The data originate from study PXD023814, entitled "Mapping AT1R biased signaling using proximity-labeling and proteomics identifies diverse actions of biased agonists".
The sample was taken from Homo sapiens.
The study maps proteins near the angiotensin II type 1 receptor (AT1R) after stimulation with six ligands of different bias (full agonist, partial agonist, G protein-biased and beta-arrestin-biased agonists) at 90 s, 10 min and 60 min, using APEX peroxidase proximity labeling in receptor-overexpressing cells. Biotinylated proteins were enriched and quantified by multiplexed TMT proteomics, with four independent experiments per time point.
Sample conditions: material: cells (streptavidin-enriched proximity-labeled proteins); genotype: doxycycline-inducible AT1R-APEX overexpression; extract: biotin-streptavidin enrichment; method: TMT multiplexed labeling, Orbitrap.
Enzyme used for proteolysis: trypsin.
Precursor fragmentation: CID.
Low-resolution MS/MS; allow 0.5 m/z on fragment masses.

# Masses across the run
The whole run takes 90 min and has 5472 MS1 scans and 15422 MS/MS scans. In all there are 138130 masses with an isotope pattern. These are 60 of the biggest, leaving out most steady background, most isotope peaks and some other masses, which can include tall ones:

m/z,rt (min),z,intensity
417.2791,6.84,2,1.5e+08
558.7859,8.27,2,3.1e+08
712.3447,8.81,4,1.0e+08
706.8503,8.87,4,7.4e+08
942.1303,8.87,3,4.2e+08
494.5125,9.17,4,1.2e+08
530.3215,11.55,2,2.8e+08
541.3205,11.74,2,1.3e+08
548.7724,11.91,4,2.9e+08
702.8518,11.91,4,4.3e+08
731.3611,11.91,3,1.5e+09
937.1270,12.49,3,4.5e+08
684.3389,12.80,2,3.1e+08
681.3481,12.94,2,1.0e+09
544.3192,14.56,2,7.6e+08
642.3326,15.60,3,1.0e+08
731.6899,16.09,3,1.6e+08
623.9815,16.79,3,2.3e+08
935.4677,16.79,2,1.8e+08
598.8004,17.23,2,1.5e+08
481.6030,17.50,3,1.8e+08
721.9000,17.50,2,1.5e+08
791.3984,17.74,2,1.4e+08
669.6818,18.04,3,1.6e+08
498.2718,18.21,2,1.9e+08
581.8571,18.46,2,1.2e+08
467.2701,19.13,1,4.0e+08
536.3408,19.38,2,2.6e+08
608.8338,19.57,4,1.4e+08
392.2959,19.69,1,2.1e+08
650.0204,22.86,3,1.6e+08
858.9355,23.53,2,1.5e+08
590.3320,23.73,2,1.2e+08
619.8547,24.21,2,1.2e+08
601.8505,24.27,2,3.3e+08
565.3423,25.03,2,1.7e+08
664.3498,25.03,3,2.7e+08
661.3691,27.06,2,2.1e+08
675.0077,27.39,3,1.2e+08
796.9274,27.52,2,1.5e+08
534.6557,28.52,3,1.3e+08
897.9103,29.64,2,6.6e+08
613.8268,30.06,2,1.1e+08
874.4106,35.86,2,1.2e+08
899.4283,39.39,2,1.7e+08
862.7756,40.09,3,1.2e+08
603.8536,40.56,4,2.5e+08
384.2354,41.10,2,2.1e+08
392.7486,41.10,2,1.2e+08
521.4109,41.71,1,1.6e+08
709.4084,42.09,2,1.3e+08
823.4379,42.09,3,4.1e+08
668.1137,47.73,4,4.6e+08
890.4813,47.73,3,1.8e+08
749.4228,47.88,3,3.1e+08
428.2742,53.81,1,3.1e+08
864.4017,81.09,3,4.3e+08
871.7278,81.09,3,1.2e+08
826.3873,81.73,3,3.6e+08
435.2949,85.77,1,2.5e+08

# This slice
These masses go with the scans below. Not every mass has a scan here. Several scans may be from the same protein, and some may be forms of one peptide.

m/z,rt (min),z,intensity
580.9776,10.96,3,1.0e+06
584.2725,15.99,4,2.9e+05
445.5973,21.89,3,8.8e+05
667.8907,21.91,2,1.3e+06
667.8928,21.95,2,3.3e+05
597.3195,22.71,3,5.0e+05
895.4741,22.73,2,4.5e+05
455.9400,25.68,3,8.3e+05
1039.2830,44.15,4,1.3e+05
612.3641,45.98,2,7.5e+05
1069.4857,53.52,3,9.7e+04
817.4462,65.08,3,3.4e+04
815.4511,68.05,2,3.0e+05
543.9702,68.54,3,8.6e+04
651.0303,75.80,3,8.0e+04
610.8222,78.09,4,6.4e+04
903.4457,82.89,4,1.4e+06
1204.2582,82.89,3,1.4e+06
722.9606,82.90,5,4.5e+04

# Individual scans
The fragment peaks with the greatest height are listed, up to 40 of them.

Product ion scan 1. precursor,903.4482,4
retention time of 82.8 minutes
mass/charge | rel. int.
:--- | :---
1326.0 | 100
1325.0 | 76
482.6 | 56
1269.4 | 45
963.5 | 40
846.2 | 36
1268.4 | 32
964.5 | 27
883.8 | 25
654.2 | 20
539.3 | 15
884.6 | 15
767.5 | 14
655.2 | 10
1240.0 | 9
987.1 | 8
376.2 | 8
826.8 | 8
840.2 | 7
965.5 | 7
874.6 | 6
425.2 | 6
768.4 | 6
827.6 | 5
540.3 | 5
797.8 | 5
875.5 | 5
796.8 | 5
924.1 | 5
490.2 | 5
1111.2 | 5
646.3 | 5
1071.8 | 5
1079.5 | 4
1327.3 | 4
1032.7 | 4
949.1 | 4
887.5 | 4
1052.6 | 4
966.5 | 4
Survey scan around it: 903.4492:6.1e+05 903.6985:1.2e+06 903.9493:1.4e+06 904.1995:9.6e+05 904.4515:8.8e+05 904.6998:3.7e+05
Proposed peptide: (+229.16)-EFTDLMIEMEDQTNDVHEAGIPVLDYK(+229.16)
How sure: highly likely, 90%
From: Plexin-B2 (PLXNB2, O15031)
Peak identities: b21^2+ = 1325.0, y6^2+ = 482.6, y6 = 963.5, b20^2+ = 1268.4, y6 isotope = 964.5, y3 = 654.2, y2 = 539.3, y4 = 767.5, y3 isotope = 655.2, b19^2+ = 1240.0, y1 = 376.2, y4 isotope = 768.4, y2 isotope = 540.3, b7 = 1079.5, b6 = 966.5

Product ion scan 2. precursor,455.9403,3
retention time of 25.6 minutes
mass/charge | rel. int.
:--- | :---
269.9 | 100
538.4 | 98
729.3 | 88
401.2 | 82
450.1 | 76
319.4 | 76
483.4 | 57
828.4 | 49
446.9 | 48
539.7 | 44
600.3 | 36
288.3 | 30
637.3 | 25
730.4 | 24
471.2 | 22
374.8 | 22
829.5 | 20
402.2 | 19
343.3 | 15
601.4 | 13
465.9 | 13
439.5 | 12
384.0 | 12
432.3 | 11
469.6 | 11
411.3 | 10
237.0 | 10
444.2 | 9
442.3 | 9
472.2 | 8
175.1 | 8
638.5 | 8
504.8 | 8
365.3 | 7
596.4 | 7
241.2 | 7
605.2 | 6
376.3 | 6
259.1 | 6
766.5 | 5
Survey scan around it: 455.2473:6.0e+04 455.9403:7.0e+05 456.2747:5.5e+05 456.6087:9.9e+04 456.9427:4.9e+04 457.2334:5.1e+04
Proposed peptide: (+229.16)-LQEEVHLLR
How sure: almost certain, 99%
From: Kazrin (KAZN, Q674X7)
Peak identities: y4^2+ = 269.9, y4 = 538.4, b4 = 729.3, y3 = 401.2, prec-H2O^3+ = 450.1, y5^2+ = 319.4, b6^2+ = 483.4, b5 = 828.4, b7^2+ = 539.7, b3 = 600.3, y2 = 288.3, y5 = 637.3, b4 isotope = 730.4, b2 = 471.2, y6-H2O^2+ = 374.8, b5 isotope = 829.5, y3 isotope = 402.2, b1 = 343.3, b3 isotope = 601.4, y6^2+ = 384.0, b2 isotope = 472.2, y1 = 175.1, y5 isotope = 638.5, b4^2+ = 365.3, b8^2+ = 596.4, y6 = 766.5

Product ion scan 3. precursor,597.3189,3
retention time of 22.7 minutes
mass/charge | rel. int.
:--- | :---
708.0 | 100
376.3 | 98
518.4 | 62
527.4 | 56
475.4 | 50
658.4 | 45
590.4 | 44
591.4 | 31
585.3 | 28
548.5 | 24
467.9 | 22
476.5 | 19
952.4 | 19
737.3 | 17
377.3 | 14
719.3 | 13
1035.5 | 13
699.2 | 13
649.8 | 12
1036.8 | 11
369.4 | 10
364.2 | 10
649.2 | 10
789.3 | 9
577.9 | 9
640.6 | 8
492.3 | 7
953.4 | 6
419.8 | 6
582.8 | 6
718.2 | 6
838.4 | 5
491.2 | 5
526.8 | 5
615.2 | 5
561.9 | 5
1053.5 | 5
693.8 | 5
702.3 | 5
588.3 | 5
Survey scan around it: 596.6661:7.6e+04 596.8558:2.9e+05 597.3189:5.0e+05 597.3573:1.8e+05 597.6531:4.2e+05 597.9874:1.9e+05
Proposed peptide: (+229.16)-EQQSSYTFDVK(+229.16)
How sure: almost certain, 99%
From: Protocadherin-9 (PCDH9, Q9HC56)
Peak identities: b10^2+ = 708.0, y1 = 376.3, b7-H2O^2+ = 518.4, b7^2+ = 527.4, y2 = 475.4, b9^2+ = 658.4, y3 = 590.4, b6-H2O^2+ = 467.9, y2 isotope = 476.5, b6 = 952.4, y4 = 737.3, y1 isotope = 377.3, y4-H2O = 719.3, b7-H2O = 1035.5, b9-H2O^2+ or b9-NH3^2+ = 649.8, y4^2+ = 369.4, b5 = 789.3, y6-H2O^2+ = 492.3, b6 isotope = 953.4, y5^2+ = 419.8, y5 = 838.4, b3 = 615.2, b7 = 1053.5, b4 = 702.3, y8^2+ = 588.3

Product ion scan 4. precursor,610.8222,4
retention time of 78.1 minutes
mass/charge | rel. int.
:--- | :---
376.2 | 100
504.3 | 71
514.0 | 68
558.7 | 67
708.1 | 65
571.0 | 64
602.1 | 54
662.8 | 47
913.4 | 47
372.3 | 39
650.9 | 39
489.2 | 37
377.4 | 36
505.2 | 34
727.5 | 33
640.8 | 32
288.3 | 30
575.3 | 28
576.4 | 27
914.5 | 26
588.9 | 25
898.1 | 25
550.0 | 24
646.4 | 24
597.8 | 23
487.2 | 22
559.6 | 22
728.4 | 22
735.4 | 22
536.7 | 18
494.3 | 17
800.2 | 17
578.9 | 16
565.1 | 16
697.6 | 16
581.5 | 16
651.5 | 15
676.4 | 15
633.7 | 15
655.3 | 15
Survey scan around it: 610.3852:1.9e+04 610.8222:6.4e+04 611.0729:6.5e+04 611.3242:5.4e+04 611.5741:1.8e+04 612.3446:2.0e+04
Proposed peptide: (+229.16)-YYDEIINALEEDPAAQK(+229.16)
How sure: almost certain, 99%
From: Plexin-B2 (PLXNB2, O15031)
Peak identities: y1 = 376.2, y2 = 504.3, y8^2+ = 558.7, y11^2+ = 708.1, b9^2+ = 662.8, b5 = 913.4, y5^2+ = 372.3, y10^2+ = 650.9, y1 isotope = 377.4, b10^2+ = 727.5, y3^2+ = 288.3, y3 = 575.3, b5 isotope = 914.5, b13^2+ = 898.1, y4 = 646.4, y7^2+ = 494.3, b4 = 800.2

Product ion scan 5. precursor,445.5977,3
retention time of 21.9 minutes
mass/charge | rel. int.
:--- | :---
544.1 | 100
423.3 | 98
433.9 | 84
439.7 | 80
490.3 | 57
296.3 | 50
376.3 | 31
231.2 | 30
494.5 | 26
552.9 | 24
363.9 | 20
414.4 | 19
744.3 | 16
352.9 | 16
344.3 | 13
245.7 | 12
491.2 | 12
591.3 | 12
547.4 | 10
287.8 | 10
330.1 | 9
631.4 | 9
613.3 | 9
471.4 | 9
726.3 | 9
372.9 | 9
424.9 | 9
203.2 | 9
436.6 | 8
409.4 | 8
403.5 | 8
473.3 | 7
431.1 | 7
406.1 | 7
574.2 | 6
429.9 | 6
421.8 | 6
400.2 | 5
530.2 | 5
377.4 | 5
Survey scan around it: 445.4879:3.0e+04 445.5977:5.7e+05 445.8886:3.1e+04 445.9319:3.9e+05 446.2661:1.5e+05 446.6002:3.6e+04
Proposed peptide: TEVSLTLTNK(+229.16)
How sure: almost certain, 99%
From: Ras GTPase-activating-like protein IQGAP1 (IQGAP1, P46940)
Peak identities: b8^2+ = 423.3, prec-H2O^3+ = 439.7, y2 = 490.3, y3^2+ = 296.3, y1 = 376.3, b2 = 231.2, y8^2+ = 552.9, b7-H2O^2+ = 363.9, b8-H2O^2+ = 414.4, b7 = 744.3, y4^2+ = 352.9, y2^2+ = 245.7, y2 isotope = 491.2, y3 = 591.3, b3 = 330.1, b6 = 631.4, b6-H2O = 613.3, b9-H2O^2+ = 471.4, b7^2+ = 372.9, a2 = 203.2, y5^2+ = 403.5, y2-NH3 = 473.3, y3-NH3 = 574.2, b5 = 530.2, y1 isotope = 377.4

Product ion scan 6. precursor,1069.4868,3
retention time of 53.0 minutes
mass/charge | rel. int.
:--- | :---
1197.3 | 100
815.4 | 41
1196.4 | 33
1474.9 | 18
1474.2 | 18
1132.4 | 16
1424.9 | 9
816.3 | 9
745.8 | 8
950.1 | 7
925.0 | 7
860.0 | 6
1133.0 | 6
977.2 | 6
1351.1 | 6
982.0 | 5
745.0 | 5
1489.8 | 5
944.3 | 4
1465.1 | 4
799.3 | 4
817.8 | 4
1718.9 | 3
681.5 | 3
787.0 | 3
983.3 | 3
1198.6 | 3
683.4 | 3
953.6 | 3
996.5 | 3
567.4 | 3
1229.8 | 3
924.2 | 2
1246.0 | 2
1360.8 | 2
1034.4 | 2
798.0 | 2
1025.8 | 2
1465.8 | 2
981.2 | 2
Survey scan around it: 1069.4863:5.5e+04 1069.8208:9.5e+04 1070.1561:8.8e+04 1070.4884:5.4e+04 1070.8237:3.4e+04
Proposed peptide: (+229.16)-GGYYYYHNLETQEGGWDEPPNFVQN
How sure: highly likely, 90%
From: Ras GTPase-activating-like protein IQGAP1 (IQGAP1, P46940)
Peak identities: y7 = 815.4, b18^2+ = 1196.4, b23^2+ = 1474.2, b17^2+ = 1132.4, y7 isotope = 816.3, b10^2+ = 745.8, b12^2+ = 860.0, b10 = 1489.8, b12 = 1718.9, b6 = 996.5, b7^2+ = 567.4, b9 = 1360.8

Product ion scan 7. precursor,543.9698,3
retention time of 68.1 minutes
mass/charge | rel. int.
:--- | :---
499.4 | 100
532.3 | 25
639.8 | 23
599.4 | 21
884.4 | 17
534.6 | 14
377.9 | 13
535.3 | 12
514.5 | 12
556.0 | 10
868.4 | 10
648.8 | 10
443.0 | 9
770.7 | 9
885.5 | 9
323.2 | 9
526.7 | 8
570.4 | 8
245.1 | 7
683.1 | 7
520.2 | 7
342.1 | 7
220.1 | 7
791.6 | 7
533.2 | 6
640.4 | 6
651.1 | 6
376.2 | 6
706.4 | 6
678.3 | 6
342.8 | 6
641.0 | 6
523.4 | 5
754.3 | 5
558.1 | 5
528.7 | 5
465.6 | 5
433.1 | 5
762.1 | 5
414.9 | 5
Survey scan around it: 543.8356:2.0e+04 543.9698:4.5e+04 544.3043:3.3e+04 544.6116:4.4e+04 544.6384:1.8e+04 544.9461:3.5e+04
Proposed peptide: (+229.16)-IGGILANELSVDEA
How sure: highly likely, 90%
From: Ras GTPase-activating-like protein IQGAP1 (IQGAP1, P46940) (or a close relative)
Peak identities: b8^2+ = 499.4, b11-H2O^2+ = 639.8, b10^2+ = 599.4, b6^2+ = 377.9, b9^2+ = 556.0, b7 = 868.4, b11^2+ = 648.8, b13^2+ = 770.7, b4 = 570.4, y5 = 520.2, b12^2+ = 706.4, b6 = 754.3, y4 = 433.1

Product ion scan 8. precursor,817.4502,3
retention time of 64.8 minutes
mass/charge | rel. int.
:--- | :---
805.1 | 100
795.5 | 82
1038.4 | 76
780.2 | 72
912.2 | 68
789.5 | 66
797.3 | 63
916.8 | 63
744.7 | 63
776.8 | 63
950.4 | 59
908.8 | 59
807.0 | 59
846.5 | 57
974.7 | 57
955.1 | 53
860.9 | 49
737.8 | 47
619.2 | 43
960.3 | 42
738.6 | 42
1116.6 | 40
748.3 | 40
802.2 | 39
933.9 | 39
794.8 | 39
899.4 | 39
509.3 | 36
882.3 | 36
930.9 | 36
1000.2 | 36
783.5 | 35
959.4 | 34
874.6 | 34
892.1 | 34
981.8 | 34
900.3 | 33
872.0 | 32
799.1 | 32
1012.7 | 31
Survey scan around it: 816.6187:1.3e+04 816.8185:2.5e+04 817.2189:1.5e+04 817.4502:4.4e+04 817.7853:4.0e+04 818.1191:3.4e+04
Proposed peptide: (+229.16)-NLHNPIVQSLEDLEDQK(+229.16)
How sure: almost certain, 98%
From: Kazrin (KAZN, Q674X7)
Peak identities: b12^2+ = 795.5, b14^2+ = 916.8, b11^2+ = 737.8, y3 = 619.2, y4 = 748.3, b7^2+ = 509.3, y13^2+ = 872.0

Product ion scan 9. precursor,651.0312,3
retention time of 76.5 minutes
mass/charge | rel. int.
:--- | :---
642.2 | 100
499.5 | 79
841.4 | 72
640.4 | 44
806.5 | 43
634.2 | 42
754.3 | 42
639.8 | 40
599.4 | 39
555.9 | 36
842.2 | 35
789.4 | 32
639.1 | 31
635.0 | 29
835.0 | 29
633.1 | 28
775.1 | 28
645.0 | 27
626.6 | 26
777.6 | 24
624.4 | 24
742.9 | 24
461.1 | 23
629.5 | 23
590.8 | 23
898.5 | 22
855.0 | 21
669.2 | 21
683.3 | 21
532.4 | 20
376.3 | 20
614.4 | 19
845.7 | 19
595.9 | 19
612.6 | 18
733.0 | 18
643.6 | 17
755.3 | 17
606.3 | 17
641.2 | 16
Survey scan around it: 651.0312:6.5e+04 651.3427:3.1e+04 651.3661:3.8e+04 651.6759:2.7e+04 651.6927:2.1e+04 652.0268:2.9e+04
Compared with scan 7, this peptide measures about 321.18 Da heavier. Shared peaks include that scan's b8^2+ and b9^2+. Shifted by that mass: scan 7's y4 to 754.3 (y7 here), y5 to 841.4 (y8 here).
Proposed peptide: (+229.16)-IGGILANELSVDEAALH
How sure: about even, 60%
From: Ras GTPase-activating-like protein IQGAP1 (IQGAP1, P46940) (or a close relative), if the peptide is right
Peak identities: b8^2+ = 499.5, y8 = 841.4, b14^2+ = 806.5, y7 = 754.3, y11^2+ or b10^2+ = 599.4, b9^2+ = 555.9, y8 isotope = 842.2, prec-H2O^3+ = 645.0, b16^2+ = 898.5, b5 = 683.3, y7 isotope = 755.3

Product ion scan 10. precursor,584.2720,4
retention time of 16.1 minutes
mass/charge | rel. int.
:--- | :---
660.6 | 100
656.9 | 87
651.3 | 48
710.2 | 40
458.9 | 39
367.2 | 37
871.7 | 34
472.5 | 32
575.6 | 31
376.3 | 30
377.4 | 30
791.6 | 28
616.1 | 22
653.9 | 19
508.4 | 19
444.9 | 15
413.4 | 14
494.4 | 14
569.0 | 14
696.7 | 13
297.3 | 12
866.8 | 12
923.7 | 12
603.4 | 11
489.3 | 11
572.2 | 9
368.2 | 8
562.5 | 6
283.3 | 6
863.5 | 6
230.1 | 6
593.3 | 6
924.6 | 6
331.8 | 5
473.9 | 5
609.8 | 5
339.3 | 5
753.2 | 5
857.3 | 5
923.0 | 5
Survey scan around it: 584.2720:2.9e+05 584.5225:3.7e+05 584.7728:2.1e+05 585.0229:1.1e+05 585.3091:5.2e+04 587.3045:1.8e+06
Proposed peptide: (+229.16)-HPEC(+57.02)YVC(+57.02)TDC(+57.02)GTNLK(+229.16), carrying a sodium ion in place of a proton (+21.982 Da) at an undetermined site
How sure: highly likely, 90%
From: PDZ and LIM domain protein 1 (PDLIM1, O00151)
Peak identities: y9^2+ = 660.6, y10^2+ = 710.2, b5^2+ = 458.9, b1 = 367.2, y12^2+ = 871.7, y1 = 376.3, y11^2+ = 791.6, b6^2+ = 508.4, b3^2+ = 297.3, b12^2+ = 866.8, b13^2+ = 923.7, y3 = 603.4, y2 = 489.3, b1 isotope = 368.2, b3 = 593.3, a1 = 339.3, b4 = 753.2, b12-H2O^2+ = 857.3

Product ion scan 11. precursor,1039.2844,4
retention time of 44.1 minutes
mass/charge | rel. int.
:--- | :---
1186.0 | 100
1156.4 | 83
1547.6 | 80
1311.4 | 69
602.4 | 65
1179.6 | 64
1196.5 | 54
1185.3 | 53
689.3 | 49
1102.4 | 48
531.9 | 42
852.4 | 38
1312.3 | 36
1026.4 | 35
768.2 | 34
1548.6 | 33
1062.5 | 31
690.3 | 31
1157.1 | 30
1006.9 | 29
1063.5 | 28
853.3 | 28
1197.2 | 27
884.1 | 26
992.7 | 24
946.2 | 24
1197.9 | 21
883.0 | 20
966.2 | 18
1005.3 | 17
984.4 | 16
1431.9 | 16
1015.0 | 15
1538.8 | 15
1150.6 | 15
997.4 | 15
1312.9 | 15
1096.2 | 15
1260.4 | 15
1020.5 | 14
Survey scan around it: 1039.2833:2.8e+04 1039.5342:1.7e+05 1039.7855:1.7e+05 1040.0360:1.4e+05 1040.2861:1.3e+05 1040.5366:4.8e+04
Proposed peptide: no confident match

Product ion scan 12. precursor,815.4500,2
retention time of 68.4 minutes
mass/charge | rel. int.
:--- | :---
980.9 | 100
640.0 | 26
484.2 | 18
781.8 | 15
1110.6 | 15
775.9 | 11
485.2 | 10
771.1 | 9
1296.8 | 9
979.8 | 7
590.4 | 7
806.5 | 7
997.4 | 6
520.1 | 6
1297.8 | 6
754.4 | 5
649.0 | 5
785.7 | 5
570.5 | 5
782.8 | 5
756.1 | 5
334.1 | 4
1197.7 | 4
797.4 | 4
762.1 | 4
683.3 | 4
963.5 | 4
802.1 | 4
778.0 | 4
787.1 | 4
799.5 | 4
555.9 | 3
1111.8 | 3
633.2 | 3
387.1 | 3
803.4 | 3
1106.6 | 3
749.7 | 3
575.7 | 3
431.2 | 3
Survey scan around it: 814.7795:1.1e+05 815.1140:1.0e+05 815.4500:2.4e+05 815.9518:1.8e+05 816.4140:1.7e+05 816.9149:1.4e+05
The same neutral mass as scan 7, at another charge and at about the same time. The peaks in common include scan 7's b4, b6 and y5.
Proposed peptide: (+229.16)-IGGILANELSVDEA
How sure: almost certain, 99%
From: Ras GTPase-activating-like protein IQGAP1 (IQGAP1, P46940) (or a close relative)
Peak identities: b9 = 1110.6, b11 = 1296.8, prec-H2O^2+ = 806.5, b8 = 997.4, y5 = 520.1, b11 isotope = 1297.8, b6 = 754.4, b4 = 570.5, y3 = 334.1, b10 = 1197.7, b5 = 683.3, b9 isotope = 1111.8, y6 = 633.2

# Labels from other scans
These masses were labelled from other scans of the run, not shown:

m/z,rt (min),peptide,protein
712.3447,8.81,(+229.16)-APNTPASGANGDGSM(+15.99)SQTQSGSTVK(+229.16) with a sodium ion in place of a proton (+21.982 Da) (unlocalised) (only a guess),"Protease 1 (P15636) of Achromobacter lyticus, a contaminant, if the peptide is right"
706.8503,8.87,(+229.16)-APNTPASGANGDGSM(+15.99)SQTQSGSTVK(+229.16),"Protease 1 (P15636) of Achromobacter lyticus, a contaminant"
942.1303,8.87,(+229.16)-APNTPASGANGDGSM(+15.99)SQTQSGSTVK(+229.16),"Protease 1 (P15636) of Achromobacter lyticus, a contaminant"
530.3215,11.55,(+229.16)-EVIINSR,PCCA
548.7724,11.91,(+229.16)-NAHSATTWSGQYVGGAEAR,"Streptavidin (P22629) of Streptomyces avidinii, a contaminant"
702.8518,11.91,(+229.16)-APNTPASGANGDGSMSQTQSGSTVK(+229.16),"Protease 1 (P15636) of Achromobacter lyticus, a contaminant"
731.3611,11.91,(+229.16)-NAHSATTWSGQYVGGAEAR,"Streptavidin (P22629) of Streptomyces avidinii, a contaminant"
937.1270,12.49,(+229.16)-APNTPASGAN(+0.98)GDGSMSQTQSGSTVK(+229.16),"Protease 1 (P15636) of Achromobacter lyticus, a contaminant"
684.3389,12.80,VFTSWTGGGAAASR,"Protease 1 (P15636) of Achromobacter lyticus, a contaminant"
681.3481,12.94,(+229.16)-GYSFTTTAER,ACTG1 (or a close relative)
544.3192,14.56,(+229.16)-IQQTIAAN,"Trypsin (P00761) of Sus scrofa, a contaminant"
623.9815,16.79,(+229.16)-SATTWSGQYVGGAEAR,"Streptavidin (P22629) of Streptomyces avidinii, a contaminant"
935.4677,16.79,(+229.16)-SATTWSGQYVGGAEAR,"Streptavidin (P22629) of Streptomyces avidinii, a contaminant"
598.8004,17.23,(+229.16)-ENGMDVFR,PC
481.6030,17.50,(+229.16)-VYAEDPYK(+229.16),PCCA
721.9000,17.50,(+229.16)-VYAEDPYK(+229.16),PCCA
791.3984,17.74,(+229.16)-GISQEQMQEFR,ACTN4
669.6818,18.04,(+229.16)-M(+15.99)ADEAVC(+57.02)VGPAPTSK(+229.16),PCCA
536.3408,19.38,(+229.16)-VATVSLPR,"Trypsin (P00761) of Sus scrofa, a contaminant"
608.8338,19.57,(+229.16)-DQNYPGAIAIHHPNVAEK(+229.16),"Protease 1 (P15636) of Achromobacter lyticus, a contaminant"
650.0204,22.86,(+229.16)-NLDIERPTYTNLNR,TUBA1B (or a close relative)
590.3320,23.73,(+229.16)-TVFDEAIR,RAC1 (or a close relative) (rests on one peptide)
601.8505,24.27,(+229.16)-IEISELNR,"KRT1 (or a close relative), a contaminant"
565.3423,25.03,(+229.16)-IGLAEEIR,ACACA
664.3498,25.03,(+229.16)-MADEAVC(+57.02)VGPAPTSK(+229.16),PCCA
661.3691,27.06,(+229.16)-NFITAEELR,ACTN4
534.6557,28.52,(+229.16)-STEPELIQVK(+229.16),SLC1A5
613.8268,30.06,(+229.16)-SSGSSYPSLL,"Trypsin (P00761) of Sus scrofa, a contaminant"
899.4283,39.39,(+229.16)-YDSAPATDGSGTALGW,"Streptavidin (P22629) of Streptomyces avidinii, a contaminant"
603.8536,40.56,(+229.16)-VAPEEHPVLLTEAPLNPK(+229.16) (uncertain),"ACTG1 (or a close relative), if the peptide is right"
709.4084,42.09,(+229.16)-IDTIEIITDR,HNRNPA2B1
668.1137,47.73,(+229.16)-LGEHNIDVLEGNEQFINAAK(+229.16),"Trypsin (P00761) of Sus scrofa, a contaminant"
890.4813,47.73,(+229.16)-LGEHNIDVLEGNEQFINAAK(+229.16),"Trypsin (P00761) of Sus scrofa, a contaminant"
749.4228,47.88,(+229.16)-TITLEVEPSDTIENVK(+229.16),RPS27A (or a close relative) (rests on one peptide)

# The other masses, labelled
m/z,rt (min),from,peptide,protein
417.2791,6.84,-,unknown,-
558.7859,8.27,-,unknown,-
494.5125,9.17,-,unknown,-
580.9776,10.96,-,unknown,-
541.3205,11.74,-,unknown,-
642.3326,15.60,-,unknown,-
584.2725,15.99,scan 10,(+229.16)-HPEC(+57.02)YVC(+57.02)TDC(+57.02)GTNLK(+229.16) + a sodium ion in place of a proton (+21.982 Da) (site open),PDLIM1
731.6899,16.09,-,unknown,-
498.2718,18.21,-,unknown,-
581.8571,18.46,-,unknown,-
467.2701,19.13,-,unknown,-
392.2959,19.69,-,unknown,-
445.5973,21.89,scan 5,TEVSLTLTNK(+229.16),IQGAP1
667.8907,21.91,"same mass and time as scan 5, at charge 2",TEVSLTLTNK(+229.16),IQGAP1
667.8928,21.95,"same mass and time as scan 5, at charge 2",TEVSLTLTNK(+229.16),IQGAP1
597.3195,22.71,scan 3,(+229.16)-EQQSSYTFDVK(+229.16),PCDH9
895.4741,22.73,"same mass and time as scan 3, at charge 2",(+229.16)-EQQSSYTFDVK(+229.16),PCDH9
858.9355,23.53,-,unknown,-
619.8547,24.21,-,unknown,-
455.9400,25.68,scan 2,(+229.16)-LQEEVHLLR,KAZN
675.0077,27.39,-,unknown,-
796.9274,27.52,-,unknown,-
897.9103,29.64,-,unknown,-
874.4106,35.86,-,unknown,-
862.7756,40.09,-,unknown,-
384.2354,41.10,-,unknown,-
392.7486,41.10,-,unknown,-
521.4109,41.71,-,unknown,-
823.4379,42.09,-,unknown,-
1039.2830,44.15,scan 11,unknown,-
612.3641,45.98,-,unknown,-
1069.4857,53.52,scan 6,(+229.16)-GGYYYYHNLETQEGGWDEPPNFVQN,IQGAP1
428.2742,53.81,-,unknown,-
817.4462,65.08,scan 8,(+229.16)-NLHNPIVQSLEDLEDQK(+229.16),KAZN
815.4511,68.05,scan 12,(+229.16)-IGGILANELSVDEA,IQGAP1 (or a close relative)
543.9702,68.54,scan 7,(+229.16)-IGGILANELSVDEA,IQGAP1 (or a close relative)
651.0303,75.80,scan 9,(+229.16)-IGGILANELSVDEAALH (uncertain),"IQGAP1 (or a close relative), if the peptide is right"
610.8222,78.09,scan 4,(+229.16)-YYDEIINALEEDPAAQK(+229.16),PLXNB2
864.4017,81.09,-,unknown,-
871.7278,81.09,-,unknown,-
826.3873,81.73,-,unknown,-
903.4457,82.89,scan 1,(+229.16)-EFTDLMIEMEDQTNDVHEAGIPVLDYK(+229.16),PLXNB2
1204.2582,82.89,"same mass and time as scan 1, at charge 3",(+229.16)-EFTDLMIEMEDQTNDVHEAGIPVLDYK(+229.16),PLXNB2
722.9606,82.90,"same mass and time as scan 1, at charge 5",(+229.16)-EFTDLMIEMEDQTNDVHEAGIPVLDYK(+229.16),PLXNB2
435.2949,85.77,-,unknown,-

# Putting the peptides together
- Scans 1 and 4: 2 peptides of Plexin-B2 (PLXNB2, O15031). These scans cover residues 1252-1278 and 1801-1817 of its 1838 residues.
- Scans 2 and 8: 2 peptides of Kazrin (KAZN, Q674X7). These scans cover residues 85-93 and 359-375 of its 775 residues.
- Scans 5, 6, 7 and 12: 3 peptides of Ras GTPase-activating-like protein IQGAP1 (IQGAP1, P46940). These scans cover residues 202-215, 692-716 and 1359-1368 of its 1657 residues. 1 of the peptides could also come from a close relative. Scan 9 may belong here too.